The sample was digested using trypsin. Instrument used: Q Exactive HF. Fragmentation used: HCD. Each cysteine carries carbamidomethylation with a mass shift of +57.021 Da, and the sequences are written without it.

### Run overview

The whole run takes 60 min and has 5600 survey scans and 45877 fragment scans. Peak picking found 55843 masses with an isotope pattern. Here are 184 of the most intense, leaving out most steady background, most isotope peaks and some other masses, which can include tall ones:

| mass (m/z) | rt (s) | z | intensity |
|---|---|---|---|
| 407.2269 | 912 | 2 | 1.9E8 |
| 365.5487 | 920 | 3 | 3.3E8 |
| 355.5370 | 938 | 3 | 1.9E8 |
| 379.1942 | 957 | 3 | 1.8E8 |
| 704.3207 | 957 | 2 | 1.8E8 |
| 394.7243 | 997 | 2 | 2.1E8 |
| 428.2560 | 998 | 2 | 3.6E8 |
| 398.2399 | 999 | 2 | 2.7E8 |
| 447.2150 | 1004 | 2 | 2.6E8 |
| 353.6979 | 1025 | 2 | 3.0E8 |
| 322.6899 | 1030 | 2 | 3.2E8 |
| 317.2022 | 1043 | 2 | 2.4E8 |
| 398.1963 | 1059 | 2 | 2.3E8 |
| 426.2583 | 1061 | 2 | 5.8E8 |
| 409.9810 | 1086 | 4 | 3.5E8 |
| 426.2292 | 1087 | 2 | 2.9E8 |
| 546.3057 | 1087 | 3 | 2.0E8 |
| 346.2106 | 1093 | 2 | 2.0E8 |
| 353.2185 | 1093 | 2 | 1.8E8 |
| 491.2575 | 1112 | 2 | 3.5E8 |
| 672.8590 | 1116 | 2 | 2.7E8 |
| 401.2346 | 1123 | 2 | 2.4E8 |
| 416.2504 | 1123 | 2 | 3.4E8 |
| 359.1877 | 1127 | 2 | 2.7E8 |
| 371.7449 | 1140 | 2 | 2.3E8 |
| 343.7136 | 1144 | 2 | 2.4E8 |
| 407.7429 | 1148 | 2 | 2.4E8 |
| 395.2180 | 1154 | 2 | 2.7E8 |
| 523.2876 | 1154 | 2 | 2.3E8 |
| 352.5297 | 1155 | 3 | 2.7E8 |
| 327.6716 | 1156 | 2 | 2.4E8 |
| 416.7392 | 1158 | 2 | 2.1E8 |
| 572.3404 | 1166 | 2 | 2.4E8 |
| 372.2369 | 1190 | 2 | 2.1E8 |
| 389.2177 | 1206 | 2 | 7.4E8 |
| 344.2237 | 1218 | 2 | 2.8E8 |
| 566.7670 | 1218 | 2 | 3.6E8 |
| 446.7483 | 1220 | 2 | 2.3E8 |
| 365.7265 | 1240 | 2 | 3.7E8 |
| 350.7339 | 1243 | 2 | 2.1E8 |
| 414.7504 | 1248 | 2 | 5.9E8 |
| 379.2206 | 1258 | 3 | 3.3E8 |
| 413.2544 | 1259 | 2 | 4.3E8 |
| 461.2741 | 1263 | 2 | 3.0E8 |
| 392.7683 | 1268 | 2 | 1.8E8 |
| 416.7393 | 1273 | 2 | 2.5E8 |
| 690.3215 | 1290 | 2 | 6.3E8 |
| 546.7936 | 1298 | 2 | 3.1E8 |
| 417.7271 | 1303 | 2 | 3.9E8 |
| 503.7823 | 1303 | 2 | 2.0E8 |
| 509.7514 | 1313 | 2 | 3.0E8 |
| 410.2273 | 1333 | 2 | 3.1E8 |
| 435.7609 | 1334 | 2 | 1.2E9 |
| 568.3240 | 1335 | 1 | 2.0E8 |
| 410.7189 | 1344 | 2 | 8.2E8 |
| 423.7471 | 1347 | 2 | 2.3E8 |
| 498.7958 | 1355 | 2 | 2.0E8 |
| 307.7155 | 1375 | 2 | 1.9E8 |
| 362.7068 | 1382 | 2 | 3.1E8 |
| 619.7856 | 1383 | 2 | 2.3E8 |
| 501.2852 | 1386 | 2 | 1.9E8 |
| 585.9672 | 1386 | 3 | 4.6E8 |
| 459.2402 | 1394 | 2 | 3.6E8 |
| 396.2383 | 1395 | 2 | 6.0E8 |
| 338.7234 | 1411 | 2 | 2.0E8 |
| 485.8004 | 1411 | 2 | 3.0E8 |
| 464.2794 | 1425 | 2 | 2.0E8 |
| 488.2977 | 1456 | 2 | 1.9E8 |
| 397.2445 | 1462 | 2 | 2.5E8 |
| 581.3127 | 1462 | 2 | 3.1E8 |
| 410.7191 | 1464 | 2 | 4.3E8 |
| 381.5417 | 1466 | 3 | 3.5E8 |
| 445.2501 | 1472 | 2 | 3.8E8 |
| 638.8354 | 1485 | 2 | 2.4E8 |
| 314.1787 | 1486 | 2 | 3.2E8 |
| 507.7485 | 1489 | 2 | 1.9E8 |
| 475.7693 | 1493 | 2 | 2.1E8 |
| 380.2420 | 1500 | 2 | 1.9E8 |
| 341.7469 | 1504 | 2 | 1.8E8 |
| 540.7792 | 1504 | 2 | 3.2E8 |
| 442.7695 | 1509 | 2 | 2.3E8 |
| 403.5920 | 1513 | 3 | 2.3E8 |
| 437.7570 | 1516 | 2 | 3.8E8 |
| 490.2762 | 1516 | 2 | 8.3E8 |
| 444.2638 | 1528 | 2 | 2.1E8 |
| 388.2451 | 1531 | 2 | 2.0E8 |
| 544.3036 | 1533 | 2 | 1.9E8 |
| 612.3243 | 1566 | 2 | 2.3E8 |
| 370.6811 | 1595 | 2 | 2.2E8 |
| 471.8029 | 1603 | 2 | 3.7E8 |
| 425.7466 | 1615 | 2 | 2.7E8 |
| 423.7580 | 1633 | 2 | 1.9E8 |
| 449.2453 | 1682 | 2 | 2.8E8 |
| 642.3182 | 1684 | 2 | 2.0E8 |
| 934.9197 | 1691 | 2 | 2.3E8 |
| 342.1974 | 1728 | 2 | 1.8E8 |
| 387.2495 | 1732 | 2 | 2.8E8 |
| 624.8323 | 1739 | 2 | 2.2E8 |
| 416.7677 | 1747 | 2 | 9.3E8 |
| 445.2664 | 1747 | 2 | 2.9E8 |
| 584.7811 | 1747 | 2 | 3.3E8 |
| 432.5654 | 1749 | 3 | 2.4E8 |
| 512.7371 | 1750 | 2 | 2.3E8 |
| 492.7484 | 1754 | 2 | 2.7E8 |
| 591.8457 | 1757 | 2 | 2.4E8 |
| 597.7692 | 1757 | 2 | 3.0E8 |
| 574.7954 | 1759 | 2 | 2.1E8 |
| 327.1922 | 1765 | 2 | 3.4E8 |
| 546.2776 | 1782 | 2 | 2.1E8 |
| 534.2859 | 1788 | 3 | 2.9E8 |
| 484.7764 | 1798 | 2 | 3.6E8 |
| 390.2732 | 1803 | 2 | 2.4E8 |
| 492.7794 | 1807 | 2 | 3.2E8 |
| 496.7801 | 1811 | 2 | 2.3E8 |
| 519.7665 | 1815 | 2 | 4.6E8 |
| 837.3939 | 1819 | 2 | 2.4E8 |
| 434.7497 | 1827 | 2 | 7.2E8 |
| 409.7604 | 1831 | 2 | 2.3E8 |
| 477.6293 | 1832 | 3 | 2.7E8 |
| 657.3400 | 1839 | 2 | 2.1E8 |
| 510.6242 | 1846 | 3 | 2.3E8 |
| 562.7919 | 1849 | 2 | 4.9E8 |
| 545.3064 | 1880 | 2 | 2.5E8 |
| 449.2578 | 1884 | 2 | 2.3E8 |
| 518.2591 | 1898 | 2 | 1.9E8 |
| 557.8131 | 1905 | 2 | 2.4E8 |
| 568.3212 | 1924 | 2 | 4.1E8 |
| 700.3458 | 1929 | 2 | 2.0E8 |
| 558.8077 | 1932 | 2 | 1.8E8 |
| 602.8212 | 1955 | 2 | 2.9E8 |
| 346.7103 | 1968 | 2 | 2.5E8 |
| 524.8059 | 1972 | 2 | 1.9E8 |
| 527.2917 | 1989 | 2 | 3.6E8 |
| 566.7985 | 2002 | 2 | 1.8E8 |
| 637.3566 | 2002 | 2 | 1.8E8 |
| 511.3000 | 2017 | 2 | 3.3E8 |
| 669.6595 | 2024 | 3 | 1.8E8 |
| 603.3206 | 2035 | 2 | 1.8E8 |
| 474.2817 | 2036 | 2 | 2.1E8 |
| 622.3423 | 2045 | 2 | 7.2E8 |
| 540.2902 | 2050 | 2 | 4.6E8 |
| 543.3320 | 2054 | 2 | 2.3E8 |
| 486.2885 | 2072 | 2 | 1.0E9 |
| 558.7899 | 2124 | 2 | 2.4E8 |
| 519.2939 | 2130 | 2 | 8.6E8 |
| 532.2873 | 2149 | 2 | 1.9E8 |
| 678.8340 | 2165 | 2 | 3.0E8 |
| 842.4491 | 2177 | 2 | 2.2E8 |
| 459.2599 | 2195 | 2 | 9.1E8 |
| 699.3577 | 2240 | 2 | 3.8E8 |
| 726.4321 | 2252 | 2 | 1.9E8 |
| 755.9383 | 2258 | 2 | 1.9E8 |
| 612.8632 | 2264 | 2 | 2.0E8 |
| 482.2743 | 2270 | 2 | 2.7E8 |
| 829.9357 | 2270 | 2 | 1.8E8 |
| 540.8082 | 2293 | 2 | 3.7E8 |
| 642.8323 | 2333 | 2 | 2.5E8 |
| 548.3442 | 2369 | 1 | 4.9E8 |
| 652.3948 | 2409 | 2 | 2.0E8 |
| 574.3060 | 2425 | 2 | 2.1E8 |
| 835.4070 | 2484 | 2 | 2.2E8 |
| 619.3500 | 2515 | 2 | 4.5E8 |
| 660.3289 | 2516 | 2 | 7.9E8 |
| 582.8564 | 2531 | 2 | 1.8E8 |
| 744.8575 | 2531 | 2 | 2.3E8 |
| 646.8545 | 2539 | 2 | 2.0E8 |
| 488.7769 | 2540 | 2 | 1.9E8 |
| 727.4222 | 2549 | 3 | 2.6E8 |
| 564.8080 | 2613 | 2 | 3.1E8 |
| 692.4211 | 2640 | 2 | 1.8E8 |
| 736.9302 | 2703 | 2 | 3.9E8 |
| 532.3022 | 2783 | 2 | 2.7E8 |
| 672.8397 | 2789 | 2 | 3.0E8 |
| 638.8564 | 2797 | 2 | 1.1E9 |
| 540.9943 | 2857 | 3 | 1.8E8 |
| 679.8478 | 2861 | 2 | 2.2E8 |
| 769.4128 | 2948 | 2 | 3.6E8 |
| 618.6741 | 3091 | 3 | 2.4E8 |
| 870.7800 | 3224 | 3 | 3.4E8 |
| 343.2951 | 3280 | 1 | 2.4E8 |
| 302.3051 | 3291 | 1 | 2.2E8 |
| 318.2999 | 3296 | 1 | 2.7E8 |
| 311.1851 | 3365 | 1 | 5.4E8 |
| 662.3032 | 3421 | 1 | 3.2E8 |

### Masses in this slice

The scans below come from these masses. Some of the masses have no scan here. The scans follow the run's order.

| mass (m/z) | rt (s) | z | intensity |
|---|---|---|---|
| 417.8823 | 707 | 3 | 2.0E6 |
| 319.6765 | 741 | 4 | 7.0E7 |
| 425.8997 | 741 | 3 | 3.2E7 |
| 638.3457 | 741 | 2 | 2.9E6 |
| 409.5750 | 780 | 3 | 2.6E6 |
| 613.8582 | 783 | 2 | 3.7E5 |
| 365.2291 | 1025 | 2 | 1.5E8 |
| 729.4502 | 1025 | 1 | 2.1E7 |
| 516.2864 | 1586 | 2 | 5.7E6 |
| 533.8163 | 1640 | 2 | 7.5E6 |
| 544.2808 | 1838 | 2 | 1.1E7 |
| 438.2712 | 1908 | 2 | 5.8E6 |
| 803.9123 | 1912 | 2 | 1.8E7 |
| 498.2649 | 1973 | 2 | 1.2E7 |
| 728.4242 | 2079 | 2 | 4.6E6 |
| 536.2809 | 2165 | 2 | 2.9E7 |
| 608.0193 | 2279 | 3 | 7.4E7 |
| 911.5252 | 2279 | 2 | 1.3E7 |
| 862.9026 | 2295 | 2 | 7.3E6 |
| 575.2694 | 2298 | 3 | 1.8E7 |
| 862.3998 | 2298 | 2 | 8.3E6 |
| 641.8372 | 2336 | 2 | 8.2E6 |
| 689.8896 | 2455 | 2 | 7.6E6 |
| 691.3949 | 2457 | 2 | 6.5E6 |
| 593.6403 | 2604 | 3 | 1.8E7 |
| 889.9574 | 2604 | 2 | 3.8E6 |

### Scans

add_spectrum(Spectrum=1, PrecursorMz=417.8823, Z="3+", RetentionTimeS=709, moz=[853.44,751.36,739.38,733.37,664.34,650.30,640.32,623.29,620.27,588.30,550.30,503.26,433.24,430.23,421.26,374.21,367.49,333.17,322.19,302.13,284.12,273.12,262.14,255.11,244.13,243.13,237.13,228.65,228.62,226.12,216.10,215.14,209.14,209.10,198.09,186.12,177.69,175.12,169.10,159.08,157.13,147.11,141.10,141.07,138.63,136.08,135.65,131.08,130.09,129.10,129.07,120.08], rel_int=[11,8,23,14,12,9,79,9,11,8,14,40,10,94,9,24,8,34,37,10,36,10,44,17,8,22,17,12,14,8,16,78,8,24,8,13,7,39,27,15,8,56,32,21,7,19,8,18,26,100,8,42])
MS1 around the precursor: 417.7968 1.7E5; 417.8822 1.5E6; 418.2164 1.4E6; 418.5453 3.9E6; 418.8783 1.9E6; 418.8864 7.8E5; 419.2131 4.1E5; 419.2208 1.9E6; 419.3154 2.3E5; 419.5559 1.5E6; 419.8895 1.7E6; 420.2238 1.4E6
Labelled peaks: 147.11 y(1) +K; 262.14 y(2) +D; 333.17 y(3) +A; 430.23 y(4) +P; 588.30 y(6) +SA; 322.19 b(3) +IAH; 421.26 b(4) +V; 550.30 b(5) +E; 664.34 b(6) +N; 751.36 b(7) +S; 129.10 y(1)-H2O; 130.09 y(1)-NH3; 244.13 y(2)-H2O; 733.37 b(7)-H2O; 157.13 a(2); 284.12 internal PAD
Call: IAHVENSAPADK, probability 0.99

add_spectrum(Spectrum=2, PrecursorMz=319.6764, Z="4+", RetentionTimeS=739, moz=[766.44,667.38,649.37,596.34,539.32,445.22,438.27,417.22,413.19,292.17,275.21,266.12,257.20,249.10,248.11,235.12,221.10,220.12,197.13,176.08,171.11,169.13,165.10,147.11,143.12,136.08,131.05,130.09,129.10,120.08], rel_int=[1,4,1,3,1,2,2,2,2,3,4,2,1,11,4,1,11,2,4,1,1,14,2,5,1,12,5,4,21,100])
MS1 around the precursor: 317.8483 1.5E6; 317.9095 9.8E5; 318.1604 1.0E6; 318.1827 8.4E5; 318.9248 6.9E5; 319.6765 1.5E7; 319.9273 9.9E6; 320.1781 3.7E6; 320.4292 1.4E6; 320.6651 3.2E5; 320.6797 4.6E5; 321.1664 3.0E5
Labelled peaks: 147.11 y(1) +K; 275.21 y(2) +K; 438.27 y(3) +Y; 539.32 y(4) +T; 596.34 y(5) +G; 667.38 y(6) +A; 766.44 y(7) +V; 413.19 b(3) +FQH; 129.10 y(1)-H2O; 130.09 y(1)-NH3; 257.20 y(2)-H2O; 649.37 y(6)-H2O; 143.12 internal VA-CO; 169.13 internal PV-CO; 171.11 internal VA; 197.13 internal PV; 235.12 internal HP; 266.12 internal QH; 292.17 internal YK; 120.08 imm F; 136.08 imm Y
Call: FQHPVAGTYKK, probability 0.99

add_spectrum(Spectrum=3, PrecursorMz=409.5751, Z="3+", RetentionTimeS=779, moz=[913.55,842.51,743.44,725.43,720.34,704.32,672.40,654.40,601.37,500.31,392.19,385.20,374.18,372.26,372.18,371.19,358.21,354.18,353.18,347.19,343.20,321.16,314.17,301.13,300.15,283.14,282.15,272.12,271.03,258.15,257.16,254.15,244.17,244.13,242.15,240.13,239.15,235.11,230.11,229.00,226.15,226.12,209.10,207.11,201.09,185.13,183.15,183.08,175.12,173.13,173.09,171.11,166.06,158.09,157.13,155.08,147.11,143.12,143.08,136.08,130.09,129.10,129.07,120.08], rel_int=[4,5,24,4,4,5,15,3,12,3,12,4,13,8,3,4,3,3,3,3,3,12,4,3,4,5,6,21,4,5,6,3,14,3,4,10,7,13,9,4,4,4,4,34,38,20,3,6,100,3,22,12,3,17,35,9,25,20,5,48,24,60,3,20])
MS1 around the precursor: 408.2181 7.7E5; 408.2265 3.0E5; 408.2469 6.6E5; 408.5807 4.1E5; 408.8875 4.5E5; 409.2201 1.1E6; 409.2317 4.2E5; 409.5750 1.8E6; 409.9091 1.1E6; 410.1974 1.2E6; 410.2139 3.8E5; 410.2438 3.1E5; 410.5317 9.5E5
Labelled peaks: 147.11 y(1) +K; 244.17 y(2) +P; 372.26 y(3) +K; 500.31 y(4) +Q; 601.37 y(5) +T; 672.40 y(6) +A; 743.44 y(7) +A; 842.51 y(8) +V; 913.55 y(9) +A; 185.13 b(2) +LA; 314.17 b(3) +E; 385.20 b(4) +A; 129.10 y(1)-H2O; 130.09 y(1)-NH3; 226.15 y(2)-H2O; 242.15 y(4)-NH3++; 654.40 y(6)-H2O; 725.43 y(7)-H2O; 157.13 a(2); 226.12 internal AAT-H2O; 244.13 internal AAT; 272.12 internal AEA; 282.15 internal EAV-H2O; 300.15 internal EAV; 343.20 internal VAAT; 358.21 internal TQK; 371.19 internal AEAV
Call: LAEAVAATQKPK, probability 0.99

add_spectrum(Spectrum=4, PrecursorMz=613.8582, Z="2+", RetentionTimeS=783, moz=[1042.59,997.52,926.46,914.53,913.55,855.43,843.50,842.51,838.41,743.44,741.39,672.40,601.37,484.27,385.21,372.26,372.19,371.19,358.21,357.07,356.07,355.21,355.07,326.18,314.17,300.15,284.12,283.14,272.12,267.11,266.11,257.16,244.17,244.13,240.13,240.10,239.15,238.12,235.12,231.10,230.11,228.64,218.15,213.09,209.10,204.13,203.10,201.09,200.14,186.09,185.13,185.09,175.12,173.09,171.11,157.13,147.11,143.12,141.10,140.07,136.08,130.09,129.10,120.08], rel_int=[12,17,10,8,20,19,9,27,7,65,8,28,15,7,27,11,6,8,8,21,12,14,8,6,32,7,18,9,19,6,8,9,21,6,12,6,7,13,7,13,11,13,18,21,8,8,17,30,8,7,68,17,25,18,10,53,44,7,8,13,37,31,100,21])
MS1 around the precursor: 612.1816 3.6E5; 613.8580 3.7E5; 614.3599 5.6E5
Same neutral mass as scan 3, at another charge and at about the same time. The peaks in common include that scan's y(1), y(2), y(3), y(5), y(6), y(7), y(8) and y(9).
Labelled peaks: 147.11 y(1) +K; 244.17 y(2) +P; 372.26 y(3) +K; 601.37 y(5) +TQ; 672.40 y(6) +A; 743.44 y(7) +A; 842.51 y(8) +V; 913.55 y(9) +A; 1042.59 y(10) +E; 185.13 b(2) +LA; 314.17 b(3) +E; 385.21 b(4) +A; 129.10 y(1)-H2O; 130.09 y(1)-NH3; 157.13 a(2); 272.12 internal AEA; 300.15 internal EAV; 358.21 internal TQK; 371.19 internal AEAV; 372.19 internal AATQ
Call: LAEAVAATQKPK, probability 0.99

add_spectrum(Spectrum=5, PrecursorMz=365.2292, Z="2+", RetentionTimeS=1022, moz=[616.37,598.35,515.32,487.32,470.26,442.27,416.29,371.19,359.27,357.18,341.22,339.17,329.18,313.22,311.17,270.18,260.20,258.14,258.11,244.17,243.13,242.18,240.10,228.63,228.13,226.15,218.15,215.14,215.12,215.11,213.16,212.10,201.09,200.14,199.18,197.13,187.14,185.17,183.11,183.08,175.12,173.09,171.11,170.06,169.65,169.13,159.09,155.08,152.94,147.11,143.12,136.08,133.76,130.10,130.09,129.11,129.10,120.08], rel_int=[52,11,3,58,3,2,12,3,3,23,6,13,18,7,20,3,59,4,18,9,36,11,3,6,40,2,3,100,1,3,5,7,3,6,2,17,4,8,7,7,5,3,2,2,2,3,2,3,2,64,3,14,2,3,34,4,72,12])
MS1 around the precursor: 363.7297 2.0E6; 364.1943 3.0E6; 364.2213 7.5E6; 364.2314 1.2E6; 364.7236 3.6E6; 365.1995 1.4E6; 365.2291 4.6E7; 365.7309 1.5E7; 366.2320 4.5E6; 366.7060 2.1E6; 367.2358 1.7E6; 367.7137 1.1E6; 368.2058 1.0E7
Labelled peaks: 147.11 y(1) +K; 260.20 y(2) +I; 359.27 y(3) +V; 416.29 y(4) +G; 487.32 y(5) +A; 244.17 y(5)++; 616.37 y(6) +E; 243.13 b(2) +IE; 371.19 b(4) +AG; 470.26 b(5) +V; 129.10 y(1)-H2O; 130.09 y(1)-NH3; 242.18 y(2)-H2O; 598.35 y(6)-H2O; 215.14 a(2); 442.27 a(5); 173.09 internal EA-CO; 183.08 internal EA-H2O; 185.17 internal VI-CO; 201.09 internal EA; 213.16 internal VI; 228.13 internal AGV; 240.10 internal EAG-H2O; 258.11 internal EAG; 270.18 internal GVI; 341.22 internal AGVI; 357.18 internal EAGV
Call: IEAGVIK, probability 0.99

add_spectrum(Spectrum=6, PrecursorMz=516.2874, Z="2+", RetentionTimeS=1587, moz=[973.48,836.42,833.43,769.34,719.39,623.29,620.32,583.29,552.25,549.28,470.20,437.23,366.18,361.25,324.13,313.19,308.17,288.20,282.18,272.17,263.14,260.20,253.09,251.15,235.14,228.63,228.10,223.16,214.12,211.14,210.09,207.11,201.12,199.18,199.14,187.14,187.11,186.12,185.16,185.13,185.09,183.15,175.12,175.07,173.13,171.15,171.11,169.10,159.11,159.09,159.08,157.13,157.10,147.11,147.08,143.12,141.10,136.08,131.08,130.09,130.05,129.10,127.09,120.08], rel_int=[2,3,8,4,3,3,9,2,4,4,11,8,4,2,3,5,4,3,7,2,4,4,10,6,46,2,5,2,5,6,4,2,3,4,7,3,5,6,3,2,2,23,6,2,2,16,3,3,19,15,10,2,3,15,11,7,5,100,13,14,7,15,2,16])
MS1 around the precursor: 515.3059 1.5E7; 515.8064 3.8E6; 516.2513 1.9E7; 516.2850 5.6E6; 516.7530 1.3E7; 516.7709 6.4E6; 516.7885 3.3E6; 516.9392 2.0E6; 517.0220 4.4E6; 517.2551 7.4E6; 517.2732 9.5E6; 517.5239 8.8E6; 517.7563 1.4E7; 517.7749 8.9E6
Labelled peaks: 175.12 y(1) +R; 549.28 y(5); 620.32 y(6) +A; 719.39 y(7) +V; 833.43 y(8) +N; 199.14 b(2) +VV; 313.19 b(3) +N; 171.15 a(2)
Call: VVNVASVMGR, probability 0.90

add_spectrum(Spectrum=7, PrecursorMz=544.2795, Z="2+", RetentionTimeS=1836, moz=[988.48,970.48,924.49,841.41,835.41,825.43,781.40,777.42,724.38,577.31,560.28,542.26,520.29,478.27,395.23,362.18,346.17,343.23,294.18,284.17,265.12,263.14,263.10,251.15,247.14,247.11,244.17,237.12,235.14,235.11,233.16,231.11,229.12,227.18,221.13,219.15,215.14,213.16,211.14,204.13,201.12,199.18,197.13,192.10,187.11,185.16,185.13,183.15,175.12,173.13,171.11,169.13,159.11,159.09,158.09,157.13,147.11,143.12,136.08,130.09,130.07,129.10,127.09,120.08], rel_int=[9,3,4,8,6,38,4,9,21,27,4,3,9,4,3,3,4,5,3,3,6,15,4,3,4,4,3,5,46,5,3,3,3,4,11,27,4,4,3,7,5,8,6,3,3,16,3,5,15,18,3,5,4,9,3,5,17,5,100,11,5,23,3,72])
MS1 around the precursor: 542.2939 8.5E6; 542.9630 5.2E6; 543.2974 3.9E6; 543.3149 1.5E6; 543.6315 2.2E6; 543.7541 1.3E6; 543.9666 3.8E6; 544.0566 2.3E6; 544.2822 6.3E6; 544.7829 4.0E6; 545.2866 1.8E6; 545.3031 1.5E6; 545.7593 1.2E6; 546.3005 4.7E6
Labelled peaks: 147.11 y(1) +K; 294.18 y(2) +F; 395.23 y(3) +T; 542.26 y(4) +M(+15.99); 841.41 y(7) +DAI; 988.48 y(8) +F; 247.14 b(2) +VF; 362.18 b(3) +D; 129.10 y(1)-H2O; 130.09 y(1)-NH3; 478.27 y(4)-CH4SO; 777.42 y(7)-CH4SO; 924.49 y(8)-CH4SO; 970.48 y(8)-H2O; 219.15 a(2); 120.08 imm F
Call: VFDAIM(+15.99)TFK, probability 0.99

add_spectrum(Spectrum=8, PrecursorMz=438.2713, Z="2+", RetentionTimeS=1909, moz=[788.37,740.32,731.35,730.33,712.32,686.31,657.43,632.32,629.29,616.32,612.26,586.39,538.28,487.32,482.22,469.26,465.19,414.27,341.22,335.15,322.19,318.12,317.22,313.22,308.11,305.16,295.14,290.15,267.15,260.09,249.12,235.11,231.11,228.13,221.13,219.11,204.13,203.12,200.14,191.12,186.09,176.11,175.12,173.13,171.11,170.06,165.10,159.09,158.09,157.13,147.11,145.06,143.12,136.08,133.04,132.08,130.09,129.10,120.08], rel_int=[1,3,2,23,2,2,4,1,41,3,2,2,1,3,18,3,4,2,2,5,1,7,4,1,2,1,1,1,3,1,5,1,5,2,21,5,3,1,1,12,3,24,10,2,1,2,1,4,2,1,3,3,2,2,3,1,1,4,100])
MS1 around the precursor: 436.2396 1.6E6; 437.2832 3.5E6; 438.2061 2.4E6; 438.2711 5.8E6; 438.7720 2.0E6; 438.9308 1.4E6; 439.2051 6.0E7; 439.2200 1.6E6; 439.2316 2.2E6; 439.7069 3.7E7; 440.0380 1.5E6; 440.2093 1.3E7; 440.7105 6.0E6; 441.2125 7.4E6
Labelled peaks: 147.11 y(1) +K; 204.13 y(2) +G; 317.22 y(3) +L; 487.32 y(5) +GI; 586.39 y(6) +V; 657.43 y(7) +A; 219.11 b(2) +AF; 290.15 b(3) +A; 129.10 y(1)-H2O; 130.09 y(1)-NH3; 191.12 a(2); 228.13 internal AVG; 341.22 internal AVGI; 120.08 imm F
Call: AFAVGILGK, probability 0.99

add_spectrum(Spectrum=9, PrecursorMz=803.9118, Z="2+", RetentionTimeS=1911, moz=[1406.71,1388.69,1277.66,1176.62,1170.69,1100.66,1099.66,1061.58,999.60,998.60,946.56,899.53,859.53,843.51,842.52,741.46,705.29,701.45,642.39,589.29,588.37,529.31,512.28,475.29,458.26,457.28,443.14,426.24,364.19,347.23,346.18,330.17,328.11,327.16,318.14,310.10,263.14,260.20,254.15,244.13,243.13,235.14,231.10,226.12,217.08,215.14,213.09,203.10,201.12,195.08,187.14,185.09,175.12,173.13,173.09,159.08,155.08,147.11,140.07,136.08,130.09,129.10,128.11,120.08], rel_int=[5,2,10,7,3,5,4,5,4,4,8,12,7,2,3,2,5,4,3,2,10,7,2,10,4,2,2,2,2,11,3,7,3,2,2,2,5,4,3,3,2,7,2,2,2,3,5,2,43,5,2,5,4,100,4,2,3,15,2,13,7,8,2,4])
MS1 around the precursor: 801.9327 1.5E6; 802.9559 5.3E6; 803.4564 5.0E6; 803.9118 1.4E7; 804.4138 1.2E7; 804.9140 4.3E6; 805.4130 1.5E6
Labelled peaks: 147.11 y(1) +K; 260.20 y(2) +I; 347.23 y(3) +S; 475.29 y(4) +Q; 588.37 y(5) +L; 701.45 y(6) +L; 859.53 y(8) +GT; 946.56 y(9) +S; 1061.58 y(10) +D; 1176.62 y(11) +D; 1277.66 y(12) +T; 1406.71 y(13) +E; 201.12 b(2) +SL; 330.17 b(3) +E; 129.10 y(1)-H2O; 130.09 y(1)-NH3; 457.28 y(4)-H2O; 458.26 y(4)-NH3; 1388.69 y(13)-H2O; 173.13 a(2); 159.08 internal GT; 187.14 internal TL-CO; 203.10 internal ET-CO; 213.09 internal ET-H2O; 215.14 internal TL; 217.08 internal TD; 231.10 internal ET; 243.13 internal LE
Call: SLETDDSGTLLQSIK, probability 0.99

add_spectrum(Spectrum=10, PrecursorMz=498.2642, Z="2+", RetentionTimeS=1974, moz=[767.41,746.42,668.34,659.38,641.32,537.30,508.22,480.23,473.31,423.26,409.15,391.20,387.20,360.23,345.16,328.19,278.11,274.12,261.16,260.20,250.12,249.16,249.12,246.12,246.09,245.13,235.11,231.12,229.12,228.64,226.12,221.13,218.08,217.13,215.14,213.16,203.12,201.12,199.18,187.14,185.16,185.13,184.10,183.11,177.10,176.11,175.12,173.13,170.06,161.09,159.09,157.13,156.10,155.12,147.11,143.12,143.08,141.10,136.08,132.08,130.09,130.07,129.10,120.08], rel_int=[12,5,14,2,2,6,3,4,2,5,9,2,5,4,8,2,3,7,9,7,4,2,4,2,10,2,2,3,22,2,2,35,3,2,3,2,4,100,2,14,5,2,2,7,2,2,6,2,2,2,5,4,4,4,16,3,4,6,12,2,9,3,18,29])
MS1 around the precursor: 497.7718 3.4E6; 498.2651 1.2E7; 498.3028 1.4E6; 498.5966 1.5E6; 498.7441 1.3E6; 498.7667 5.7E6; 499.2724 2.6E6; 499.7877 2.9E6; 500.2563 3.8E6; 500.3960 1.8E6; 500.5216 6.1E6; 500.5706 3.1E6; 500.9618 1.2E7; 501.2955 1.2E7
Labelled peaks: 147.11 y(1) +K; 260.20 y(2) +L; 423.26 y(3) +Y; 537.30 y(4) +N; 668.34 y(5) +M; 767.41 y(6) +V; 229.12 b(2) +DL; 328.19 b(3) +V; 129.10 y(1)-H2O; 130.09 y(1)-NH3; 201.12 a(2); 185.16 internal LV-CO; 203.12 internal VM-CO; 213.16 internal LV; 231.12 internal VM; 246.09 internal MN; 250.12 internal NY-CO; 278.11 internal NY; 345.16 internal VMN; 391.20 internal NYL; 409.15 internal MNY; 508.22 internal VMNY; 136.08 imm Y
Call: DLVMNYLK, probability 0.95

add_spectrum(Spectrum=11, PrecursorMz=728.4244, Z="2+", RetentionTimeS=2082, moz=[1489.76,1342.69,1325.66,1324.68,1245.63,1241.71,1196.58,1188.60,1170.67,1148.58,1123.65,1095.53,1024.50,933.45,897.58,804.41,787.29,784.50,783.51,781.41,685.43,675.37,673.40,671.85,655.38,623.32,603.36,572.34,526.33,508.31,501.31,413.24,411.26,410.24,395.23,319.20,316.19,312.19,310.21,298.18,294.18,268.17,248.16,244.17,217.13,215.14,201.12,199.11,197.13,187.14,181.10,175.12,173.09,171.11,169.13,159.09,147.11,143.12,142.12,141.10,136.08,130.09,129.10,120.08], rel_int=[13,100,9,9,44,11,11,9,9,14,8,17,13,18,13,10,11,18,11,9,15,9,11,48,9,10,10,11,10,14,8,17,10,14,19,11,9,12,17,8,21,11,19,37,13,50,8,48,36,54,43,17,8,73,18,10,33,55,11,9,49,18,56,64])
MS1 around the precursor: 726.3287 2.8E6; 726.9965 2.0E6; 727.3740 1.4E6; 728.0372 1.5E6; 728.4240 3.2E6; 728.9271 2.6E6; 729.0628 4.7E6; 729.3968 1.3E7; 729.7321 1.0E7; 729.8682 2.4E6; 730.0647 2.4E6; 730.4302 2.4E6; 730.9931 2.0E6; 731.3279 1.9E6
Labelled peaks: 147.11 y(1) +K; 244.17 y(2) +P; 501.31 y(5) +GSI; 572.34 y(6) +A; 685.43 y(7) +L; 784.50 y(8) +V; 897.58 y(9) +L; 1170.67 y(12) +GDT; 1241.71 y(13) +A; 215.14 b(2) +LT; 129.10 y(1)-H2O; 130.09 y(1)-NH3; 197.13 b(2)-H2O; 268.17 b(3)-H2O; 187.14 a(2); 298.18 internal SIP
Call: LTAGDTLVLAGSIPK, probability 0.99
Probable co-eluting peptide: VAPTITLFPPSKEELNEATK (3+), giving 171.11 b(2); 248.16 y(2); 319.20 y(3); 675.37 y(6); 804.41 y(7); 933.45 y(8); 1148.58 y(10); 1245.63 y(11); 1342.69 y(12); 1489.76 y(13)

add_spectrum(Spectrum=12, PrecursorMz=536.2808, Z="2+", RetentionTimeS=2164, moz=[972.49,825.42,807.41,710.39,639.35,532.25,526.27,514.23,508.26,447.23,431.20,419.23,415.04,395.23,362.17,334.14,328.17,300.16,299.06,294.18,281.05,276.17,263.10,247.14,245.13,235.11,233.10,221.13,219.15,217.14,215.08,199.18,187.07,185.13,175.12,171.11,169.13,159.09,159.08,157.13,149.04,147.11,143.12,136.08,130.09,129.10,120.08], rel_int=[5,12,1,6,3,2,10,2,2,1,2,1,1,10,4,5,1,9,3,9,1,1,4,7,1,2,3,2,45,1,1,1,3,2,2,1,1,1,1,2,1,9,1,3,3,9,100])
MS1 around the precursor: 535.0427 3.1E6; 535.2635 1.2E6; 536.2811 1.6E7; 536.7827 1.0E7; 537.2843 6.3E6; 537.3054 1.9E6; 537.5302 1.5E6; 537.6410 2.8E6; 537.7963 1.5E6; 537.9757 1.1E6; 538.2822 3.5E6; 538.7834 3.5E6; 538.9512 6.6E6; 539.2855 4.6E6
Compared with scan 7, the neutral mass is about 16.00 Da lighter. Shared peaks include that scan's b(2), b(3), y(1), y(2) and y(3). Moved by the same mass: that scan's y(4) to 526.27, y(7) to 825.42, y(8) to 972.49.
Labelled peaks: 147.11 y(1) +K; 294.18 y(2) +F; 395.23 y(3) +T; 526.27 y(4) +M; 639.35 y(5) +I; 710.39 y(6) +A; 825.42 y(7) +D; 972.49 y(8) +F; 247.14 b(2) +VF; 362.17 b(3) +D; 129.10 y(1)-H2O; 130.09 y(1)-NH3; 276.17 y(2)-H2O; 508.26 y(4)-H2O; 807.41 y(7)-H2O; 219.15 a(2); 157.13 internal AI-CO; 159.08 internal DA-CO; 185.13 internal AI; 187.07 internal DA; 215.08 internal MT-H2O; 217.14 internal IM-CO; 233.10 internal MT; 235.11 internal FD-CO; 245.13 internal IM; 263.10 internal FD; 300.16 internal DAI; 334.14 internal FDA; 431.20 internal DAIM; 447.23 internal FDAI; 120.08 imm F
Call: VFDAIMTFK, probability 0.99

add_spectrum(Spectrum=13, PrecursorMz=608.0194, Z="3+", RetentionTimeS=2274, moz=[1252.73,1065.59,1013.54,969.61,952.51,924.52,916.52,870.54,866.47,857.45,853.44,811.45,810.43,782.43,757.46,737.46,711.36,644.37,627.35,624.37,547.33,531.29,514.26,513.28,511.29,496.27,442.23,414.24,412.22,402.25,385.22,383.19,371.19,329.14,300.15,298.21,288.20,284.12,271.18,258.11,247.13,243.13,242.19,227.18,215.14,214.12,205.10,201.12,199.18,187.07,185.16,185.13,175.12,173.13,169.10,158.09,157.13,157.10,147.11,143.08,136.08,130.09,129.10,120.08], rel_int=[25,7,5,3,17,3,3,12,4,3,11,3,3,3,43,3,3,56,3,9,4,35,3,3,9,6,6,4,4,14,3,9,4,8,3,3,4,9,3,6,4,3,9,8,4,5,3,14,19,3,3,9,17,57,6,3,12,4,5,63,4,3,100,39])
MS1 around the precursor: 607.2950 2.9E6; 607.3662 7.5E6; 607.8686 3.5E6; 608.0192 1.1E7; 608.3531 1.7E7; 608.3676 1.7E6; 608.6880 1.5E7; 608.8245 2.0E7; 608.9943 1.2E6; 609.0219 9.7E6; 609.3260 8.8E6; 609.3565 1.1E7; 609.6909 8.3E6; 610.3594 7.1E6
Labelled peaks: 175.12 y(1) +R; 288.20 y(2) +L; 402.25 y(3) +N; 531.29 y(4) +E; 644.37 y(5) +L; 757.46 y(6) +L; 870.54 y(7) +L; 969.61 y(8) +V; 1252.73 y(11) +PGE; 143.08 b(2) +AA; 214.12 b(3) +A; 329.14 b(4) +D; 442.23 b(5) +L; 853.44 b(9); 952.51 b(10) +V; 1065.59 b(11) +L; 158.09 y(1)-NH3; 271.18 y(2)-NH3; 385.22 y(3)-NH3; 513.28 y(4)-H2O; 514.26 y(4)-NH3; 627.35 y(5)-NH3; 414.24 a(5); 187.07 internal AD; 199.18 internal LL-CO; 215.14 internal LE-CO; 227.18 internal LL; 242.19 internal LK; 243.13 internal LE; 258.11 internal AAD; 284.12 internal PGE; 300.15 internal ADL; 371.19 internal AADL; 383.19 internal PGEV; 412.22 internal KPGE
Call: AAADLKPGEVLLLENLR, probability 0.99

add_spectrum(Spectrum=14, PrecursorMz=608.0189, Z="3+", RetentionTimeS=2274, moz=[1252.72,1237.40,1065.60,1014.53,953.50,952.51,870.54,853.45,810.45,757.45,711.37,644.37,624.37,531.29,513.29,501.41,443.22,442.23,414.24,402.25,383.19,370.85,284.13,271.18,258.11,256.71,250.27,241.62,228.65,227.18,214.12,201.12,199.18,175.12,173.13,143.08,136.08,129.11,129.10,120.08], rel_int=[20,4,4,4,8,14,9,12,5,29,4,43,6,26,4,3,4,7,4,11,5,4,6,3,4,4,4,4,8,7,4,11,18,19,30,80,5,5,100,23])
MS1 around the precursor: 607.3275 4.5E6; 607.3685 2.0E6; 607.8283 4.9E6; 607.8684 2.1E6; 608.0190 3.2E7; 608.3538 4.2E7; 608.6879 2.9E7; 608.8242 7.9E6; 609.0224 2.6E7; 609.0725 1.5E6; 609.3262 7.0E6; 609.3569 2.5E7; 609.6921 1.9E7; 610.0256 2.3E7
Same precursor as scan 13 and at about the same time. The peaks in common include scan 13's b(11), y(1), y(3), y(4), y(5), y(6), y(7) and y(11).
Labelled peaks: 175.12 y(1) +R; 402.25 y(3) +NL; 531.29 y(4) +E; 644.37 y(5) +L; 757.45 y(6) +L; 870.54 y(7) +L; 1252.72 y(11); 143.08 b(2) +AA; 214.12 b(3) +A; 442.23 b(5) +DL; 853.45 b(9); 952.51 b(10) +V; 1065.60 b(11) +L; 271.18 y(2)-NH3; 414.24 a(5); 199.18 internal LL-CO; 227.18 internal LL; 258.11 internal AAD; 284.13 internal PGE; 383.19 internal PGEV; 129.11 imm R
Call: AAADLKPGEVLLLENLR, probability 0.99

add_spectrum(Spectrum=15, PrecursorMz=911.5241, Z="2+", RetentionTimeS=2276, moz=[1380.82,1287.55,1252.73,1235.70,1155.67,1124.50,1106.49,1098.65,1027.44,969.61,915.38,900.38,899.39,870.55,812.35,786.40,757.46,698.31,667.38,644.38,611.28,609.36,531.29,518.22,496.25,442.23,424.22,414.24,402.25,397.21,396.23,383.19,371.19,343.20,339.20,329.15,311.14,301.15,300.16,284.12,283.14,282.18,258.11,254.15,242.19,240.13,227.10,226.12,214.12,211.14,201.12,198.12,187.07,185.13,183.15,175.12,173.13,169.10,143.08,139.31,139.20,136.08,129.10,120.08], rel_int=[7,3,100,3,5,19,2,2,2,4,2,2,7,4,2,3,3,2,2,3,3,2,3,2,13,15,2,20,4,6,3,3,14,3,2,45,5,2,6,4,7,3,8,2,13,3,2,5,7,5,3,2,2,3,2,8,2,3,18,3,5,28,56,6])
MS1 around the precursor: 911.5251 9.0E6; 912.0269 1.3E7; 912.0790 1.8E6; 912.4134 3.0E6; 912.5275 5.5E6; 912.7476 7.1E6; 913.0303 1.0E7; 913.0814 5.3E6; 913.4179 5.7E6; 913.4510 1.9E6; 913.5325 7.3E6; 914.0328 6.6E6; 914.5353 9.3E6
Same neutral mass as scan 14, in a different charge state and at about the same time. Recurring here: that scan's b(5), y(1), y(3), y(4), y(5), y(6), y(7) and y(11).
Labelled peaks: 175.12 y(1) +R; 402.25 y(3) +NL; 531.29 y(4) +E; 644.38 y(5) +L; 757.46 y(6) +L; 870.55 y(7) +L; 969.61 y(8) +V; 1098.65 y(9) +E; 1155.67 y(10) +G; 1252.73 y(11) +P; 1380.82 y(12) +K; 143.08 b(2) +AA; 214.12 b(3) +A; 329.15 b(4) +D; 442.23 b(5) +L; 667.38 b(7) +KP; 1235.70 y(11)-NH3; 311.14 b(4)-H2O; 424.22 b(5)-H2O; 414.24 a(5); 187.07 internal AD; 242.19 internal LK; 258.11 internal AAD; 300.16 internal ADL; 371.19 internal AADL; 383.19 internal PGEV; 609.36 internal PGEVLL
Call: AAADLKPGEVLLLENLR, probability 0.99

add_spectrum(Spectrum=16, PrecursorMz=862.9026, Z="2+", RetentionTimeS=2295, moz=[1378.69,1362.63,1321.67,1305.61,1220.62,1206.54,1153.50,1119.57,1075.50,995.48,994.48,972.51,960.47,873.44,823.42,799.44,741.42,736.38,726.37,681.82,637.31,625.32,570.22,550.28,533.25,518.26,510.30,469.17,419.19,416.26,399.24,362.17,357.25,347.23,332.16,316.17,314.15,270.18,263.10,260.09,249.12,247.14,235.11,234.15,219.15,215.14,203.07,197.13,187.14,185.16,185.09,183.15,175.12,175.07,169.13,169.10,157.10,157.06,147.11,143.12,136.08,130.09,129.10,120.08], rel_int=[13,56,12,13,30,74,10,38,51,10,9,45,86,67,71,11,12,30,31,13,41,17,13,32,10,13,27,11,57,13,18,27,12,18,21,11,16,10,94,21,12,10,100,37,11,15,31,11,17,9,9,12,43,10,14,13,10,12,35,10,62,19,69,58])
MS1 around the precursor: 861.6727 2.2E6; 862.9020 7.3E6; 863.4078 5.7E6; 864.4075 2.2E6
Labelled peaks: 175.12 y(1) +R; 550.28 y(4) +PFM; 637.31 y(5) +S; 736.38 y(6) +V; 823.42 y(7) +S; 960.47 y(8) +H; 1075.50 y(9) +D; 1206.54 y(10) +M; 1305.61 y(11) +V; 1362.63 y(12) +G; 681.82 y(12)++; 263.10 b(2) +DF; 362.17 b(3) +V; 419.19 b(4) +G; 518.26 b(5) +V; 533.25 y(4)-NH3; 235.11 a(2); 129.10 internal VG-CO; 157.10 internal VG; 185.09 internal SP; 219.15 internal FV-CO; 247.14 internal FV; 332.16 internal SPF; 120.08 imm F
Call: DFVGVMDHSVSPFMR picked at isotope +1, probability 0.99

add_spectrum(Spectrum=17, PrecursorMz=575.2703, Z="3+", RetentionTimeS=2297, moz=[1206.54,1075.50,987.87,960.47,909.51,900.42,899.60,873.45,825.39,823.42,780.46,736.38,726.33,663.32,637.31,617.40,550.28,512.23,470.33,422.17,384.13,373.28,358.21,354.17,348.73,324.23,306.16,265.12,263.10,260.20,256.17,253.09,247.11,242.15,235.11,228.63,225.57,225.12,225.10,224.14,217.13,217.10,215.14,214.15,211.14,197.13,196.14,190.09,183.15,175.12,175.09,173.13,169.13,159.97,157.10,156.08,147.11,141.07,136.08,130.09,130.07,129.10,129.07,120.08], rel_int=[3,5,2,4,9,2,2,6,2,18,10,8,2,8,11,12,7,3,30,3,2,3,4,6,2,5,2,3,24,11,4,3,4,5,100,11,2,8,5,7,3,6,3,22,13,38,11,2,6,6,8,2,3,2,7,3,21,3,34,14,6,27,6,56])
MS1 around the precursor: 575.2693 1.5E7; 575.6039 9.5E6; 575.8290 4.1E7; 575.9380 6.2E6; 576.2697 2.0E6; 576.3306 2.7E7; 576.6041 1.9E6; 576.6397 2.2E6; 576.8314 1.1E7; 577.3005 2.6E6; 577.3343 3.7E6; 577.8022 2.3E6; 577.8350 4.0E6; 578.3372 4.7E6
Labelled peaks: 175.12 y(1) +R; 306.16 y(2) +M; 550.28 y(4) +PF; 637.31 y(5) +S; 736.38 y(6) +V; 823.42 y(7) +S; 960.47 y(8) +H; 1075.50 y(9) +D; 1206.54 y(10) +M; 263.10 b(2) +DF; 235.11 a(2); 256.17 internal VGV; 120.08 imm F
Call: DFVGVMDHSVSPFMR, probability 0.99

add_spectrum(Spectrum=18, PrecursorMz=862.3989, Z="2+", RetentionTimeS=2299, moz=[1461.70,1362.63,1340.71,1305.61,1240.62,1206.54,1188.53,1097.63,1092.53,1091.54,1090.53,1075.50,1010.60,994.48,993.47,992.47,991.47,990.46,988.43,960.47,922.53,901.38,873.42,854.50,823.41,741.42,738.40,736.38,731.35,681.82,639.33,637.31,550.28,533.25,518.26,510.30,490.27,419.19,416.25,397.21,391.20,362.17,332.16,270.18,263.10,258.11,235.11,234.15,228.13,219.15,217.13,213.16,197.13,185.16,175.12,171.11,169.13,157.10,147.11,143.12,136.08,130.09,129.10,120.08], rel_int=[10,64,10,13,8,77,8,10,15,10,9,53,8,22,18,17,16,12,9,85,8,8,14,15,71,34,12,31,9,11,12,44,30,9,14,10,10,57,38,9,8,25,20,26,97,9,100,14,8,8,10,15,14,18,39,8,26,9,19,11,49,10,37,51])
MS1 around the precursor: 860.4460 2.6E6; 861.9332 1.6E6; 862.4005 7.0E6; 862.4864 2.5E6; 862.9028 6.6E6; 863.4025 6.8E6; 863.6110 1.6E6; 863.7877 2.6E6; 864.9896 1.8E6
The same neutral mass as scan 17, in a different charge state and at about the same time. Shared peaks include that scan's y(1), y(4), y(5), y(6), y(7), y(8), y(9) and y(10).
Labelled peaks: 175.12 y(1) +R; 550.28 y(4) +PFM; 637.31 y(5) +S; 736.38 y(6) +V; 823.41 y(7) +S; 960.47 y(8) +H; 1075.50 y(9) +D; 1206.54 y(10) +M; 1305.61 y(11) +V; 1362.63 y(12) +G; 681.82 y(12)++; 1461.70 y(13) +V; 731.35 y(13)++; 263.10 b(2) +DF; 362.17 b(3) +V; 419.19 b(4) +G; 518.26 b(5) +V; 901.38 b(8) +MDH; 988.43 b(9) +S; 533.25 y(4)-NH3; 1188.53 y(10)-H2O; 235.11 a(2); 391.20 a(4); 490.27 a(5); 129.10 internal VG-CO; 157.10 internal VG; 332.16 internal SPF; 120.08 imm F
Call: DFVGVMDHSVSPFMR, probability 0.99

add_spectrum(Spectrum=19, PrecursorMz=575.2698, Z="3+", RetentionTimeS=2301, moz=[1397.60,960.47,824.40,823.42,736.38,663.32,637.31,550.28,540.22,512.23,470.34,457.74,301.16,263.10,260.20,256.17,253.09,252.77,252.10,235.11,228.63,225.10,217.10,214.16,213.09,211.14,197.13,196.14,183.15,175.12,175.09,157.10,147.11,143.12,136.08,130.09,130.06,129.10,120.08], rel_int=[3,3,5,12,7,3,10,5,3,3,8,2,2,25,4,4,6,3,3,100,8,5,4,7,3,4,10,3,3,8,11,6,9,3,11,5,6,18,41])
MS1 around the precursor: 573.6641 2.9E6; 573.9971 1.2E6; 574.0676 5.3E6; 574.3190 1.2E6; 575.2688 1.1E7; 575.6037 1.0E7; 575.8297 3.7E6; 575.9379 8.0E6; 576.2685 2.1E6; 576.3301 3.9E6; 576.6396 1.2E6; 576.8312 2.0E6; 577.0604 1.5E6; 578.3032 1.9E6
The same precursor as scan 17 and at about the same time. Recurring here: scan 17's b(2), y(1), y(4), y(5), y(6), y(7) and y(8).
Labelled peaks: 175.12 y(1) +R; 550.28 y(4) +PFM; 637.31 y(5) +S; 736.38 y(6) +V; 823.42 y(7) +S; 960.47 y(8) +H; 263.10 b(2) +DF; 235.11 a(2); 129.10 internal VG-CO; 157.10 internal VG; 225.10 internal HS; 253.09 internal DH; 256.17 internal VGV; 120.08 imm F
Call: DFVGVMDHSVSPFMR, probability 0.99

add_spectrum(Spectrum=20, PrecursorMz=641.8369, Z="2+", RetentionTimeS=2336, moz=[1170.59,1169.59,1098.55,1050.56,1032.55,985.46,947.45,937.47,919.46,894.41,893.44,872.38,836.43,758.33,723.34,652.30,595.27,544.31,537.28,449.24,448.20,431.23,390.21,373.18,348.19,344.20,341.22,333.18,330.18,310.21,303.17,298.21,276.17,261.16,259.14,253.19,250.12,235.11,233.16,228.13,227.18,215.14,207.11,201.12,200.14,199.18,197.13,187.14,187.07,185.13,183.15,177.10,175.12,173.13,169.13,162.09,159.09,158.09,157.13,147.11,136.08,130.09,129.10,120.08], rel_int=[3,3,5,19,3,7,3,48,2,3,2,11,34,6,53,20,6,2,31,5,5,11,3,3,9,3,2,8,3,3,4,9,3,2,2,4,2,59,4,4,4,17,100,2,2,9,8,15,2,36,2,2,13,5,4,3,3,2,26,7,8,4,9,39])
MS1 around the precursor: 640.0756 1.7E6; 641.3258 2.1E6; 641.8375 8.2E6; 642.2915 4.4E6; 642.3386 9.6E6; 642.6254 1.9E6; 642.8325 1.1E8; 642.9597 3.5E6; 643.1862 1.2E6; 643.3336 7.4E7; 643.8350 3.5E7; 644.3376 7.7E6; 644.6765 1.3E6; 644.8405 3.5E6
Labelled peaks: 147.11 y(1) +K; 333.18 y(3) +GE; 448.20 y(4) +D; 595.27 y(5) +F; 758.33 y(6) +Y; 872.38 y(7) +N; 985.46 y(8) +L; 1098.55 y(9) +L; 1169.59 y(10) +A; 185.13 b(2) +IA; 298.21 b(3) +L; 129.10 y(1)-H2O; 130.09 y(1)-NH3; 157.13 a(2); 341.22 internal LLN; 120.08 imm F; 136.08 imm Y; 1170.59 y(10) 13C
Call: IALLNYFDGEK, probability 0.99

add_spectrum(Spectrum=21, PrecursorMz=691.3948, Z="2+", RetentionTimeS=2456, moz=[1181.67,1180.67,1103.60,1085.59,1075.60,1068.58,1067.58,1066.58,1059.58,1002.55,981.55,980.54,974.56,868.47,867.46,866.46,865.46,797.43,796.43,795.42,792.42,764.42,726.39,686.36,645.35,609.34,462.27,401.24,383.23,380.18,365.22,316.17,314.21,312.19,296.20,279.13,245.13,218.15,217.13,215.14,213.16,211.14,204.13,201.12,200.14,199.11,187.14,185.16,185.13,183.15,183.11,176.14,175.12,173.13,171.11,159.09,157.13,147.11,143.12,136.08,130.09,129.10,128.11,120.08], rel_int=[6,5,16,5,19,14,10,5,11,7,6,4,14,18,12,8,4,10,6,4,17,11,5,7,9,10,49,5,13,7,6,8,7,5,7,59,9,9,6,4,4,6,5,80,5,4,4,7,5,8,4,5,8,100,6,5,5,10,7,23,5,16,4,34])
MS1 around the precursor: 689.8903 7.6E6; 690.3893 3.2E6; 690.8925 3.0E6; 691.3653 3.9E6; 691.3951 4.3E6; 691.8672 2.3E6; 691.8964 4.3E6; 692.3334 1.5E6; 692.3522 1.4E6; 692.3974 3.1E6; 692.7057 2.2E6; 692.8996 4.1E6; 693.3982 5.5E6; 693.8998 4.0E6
Labelled peaks: 147.11 y(1) +K; 218.15 y(2) +A; 365.22 y(3) +F; 462.27 y(4) +P; 609.34 y(5) +F; 865.46 y(8) +AAN; 201.12 b(2) +TV; 314.21 b(3) +I; 401.24 b(4) +S; 129.10 y(1)-H2O; 130.09 y(1)-NH3; 200.14 y(2)-H2O; 183.11 b(2)-H2O; 296.20 b(3)-H2O; 383.23 b(4)-H2O; 173.13 a(2); 157.13 internal IA-CO; 185.13 internal IA; 185.16 internal VI-CO; 213.16 internal VI; 217.13 internal FP-CO; 245.13 internal FP; 316.17 internal PFA; 120.08 imm F; 866.46 y(8) 13C; 867.46 y(8) 13C2; 868.47 y(8) 13C3
Call: TVISIAANFPFAK picked at isotope +3, probability 0.99

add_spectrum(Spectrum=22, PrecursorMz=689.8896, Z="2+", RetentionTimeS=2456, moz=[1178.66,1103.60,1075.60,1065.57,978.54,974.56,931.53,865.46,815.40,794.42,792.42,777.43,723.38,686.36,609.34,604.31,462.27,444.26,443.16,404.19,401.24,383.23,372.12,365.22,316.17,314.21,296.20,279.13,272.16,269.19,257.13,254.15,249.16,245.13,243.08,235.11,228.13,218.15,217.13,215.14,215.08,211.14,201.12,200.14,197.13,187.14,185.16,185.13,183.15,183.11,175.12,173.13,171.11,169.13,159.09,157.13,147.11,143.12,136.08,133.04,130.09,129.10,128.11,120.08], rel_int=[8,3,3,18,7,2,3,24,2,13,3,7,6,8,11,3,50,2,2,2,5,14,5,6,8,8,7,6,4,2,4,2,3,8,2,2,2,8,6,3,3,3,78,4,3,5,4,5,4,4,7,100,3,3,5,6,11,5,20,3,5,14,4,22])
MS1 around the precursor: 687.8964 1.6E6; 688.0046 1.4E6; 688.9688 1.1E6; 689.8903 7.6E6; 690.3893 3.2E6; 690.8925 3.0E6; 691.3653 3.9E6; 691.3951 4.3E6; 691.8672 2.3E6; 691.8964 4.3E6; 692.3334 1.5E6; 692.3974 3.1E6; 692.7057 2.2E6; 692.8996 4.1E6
Labelled peaks: 147.11 y(1) +K; 218.15 y(2) +A; 365.22 y(3) +F; 462.27 y(4) +P; 609.34 y(5) +F; 723.38 y(6) +N; 794.42 y(7) +A; 865.46 y(8) +A; 978.54 y(9) +I; 1065.57 y(10) +S; 1178.66 y(11) +I; 201.12 b(2) +TV; 314.21 b(3) +I; 401.24 b(4) +S; 129.10 y(1)-H2O; 130.09 y(1)-NH3; 200.14 y(2)-H2O; 444.26 y(4)-H2O; 183.11 b(2)-H2O; 296.20 b(3)-H2O; 383.23 b(4)-H2O; 173.13 a(2); 157.13 internal IA-CO; 185.13 internal IA; 217.13 internal FP-CO; 245.13 internal FP; 254.15 internal SIA-H2O; 257.13 internal AAN; 272.16 internal SIA; 316.17 internal PFA; 404.19 internal AANF; 120.08 imm F
Call: TVISIAANFPFAK, probability 0.99

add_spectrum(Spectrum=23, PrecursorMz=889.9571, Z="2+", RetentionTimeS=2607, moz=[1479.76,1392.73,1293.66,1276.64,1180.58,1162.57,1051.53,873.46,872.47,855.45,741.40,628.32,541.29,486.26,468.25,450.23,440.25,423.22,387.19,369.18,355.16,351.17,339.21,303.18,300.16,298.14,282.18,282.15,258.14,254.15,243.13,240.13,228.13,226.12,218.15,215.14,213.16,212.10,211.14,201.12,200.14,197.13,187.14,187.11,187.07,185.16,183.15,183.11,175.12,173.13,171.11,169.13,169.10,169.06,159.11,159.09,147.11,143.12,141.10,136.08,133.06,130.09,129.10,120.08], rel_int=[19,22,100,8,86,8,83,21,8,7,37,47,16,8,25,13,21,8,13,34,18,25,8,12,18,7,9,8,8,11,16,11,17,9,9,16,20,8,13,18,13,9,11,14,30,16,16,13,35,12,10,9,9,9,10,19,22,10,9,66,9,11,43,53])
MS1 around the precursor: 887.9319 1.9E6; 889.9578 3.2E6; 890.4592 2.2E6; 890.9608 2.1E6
Labelled peaks: 175.12 y(1) +R; 303.18 y(3) +GA; 541.29 y(5) +TH; 628.32 y(6) +S; 741.40 y(7) +I; 1051.53 y(9) +YF; 1180.58 y(10) +E; 1293.66 y(11) +L; 1392.73 y(12) +V; 1479.76 y(13) +S; 187.07 b(2) +EG; 300.16 b(3) +L; 387.19 b(4) +S; 486.26 b(5) +V; 1162.57 y(10)-H2O; 1276.64 y(11)-NH3; 169.06 b(2)-H2O; 282.15 b(3)-H2O; 369.18 b(4)-H2O; 468.25 b(5)-H2O; 143.12 internal GL-CO; 159.11 internal SV-CO; 169.10 internal SV-H2O; 171.11 internal GL; 173.13 internal LS-CO; 183.11 internal LS-H2O; 185.16 internal VL-CO; 187.11 internal SV; 201.12 internal LS; 213.16 internal VL; 215.14 internal LE-CO; 240.13 internal GLS-H2O; 243.13 internal LE; 258.14 internal GLS; 120.08 imm F; 136.08 imm Y
Call: EGLSVLEYFISTHGAR, probability 0.99

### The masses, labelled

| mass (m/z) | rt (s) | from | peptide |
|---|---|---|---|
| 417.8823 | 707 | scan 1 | IAHVENSAPADK |
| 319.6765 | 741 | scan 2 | FQHPVAGTYKK |
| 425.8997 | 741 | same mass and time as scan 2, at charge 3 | FQHPVAGTYKK |
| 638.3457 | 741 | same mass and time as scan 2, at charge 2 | FQHPVAGTYKK |
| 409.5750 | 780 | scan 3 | LAEAVAATQKPK |
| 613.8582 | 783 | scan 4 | LAEAVAATQKPK |
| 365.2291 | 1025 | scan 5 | IEAGVIK |
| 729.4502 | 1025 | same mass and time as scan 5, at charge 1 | IEAGVIK |
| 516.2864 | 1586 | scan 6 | VVNVASVMGR |
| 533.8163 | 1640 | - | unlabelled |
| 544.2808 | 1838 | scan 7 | VFDAIM(+15.99)TFK |
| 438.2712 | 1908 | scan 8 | AFAVGILGK |
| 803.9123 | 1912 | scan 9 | SLETDDSGTLLQSIK |
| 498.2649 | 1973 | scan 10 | DLVMNYLK |
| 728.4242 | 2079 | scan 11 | LTAGDTLVLAGSIPK |
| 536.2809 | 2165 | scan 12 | VFDAIMTFK |
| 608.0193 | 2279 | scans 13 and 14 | AAADLKPGEVLLLENLR |
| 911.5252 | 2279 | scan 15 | AAADLKPGEVLLLENLR |
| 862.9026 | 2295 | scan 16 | DFVGVMDHSVSPFMR picked at isotope +1 |
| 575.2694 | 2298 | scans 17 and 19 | DFVGVMDHSVSPFMR |
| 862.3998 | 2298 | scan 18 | DFVGVMDHSVSPFMR |
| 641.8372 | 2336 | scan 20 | IALLNYFDGEK |
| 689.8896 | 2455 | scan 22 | TVISIAANFPFAK |
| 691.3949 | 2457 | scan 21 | TVISIAANFPFAK picked at isotope +3 |
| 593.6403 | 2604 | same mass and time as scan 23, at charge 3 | EGLSVLEYFISTHGAR |
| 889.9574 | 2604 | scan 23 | EGLSVLEYFISTHGAR |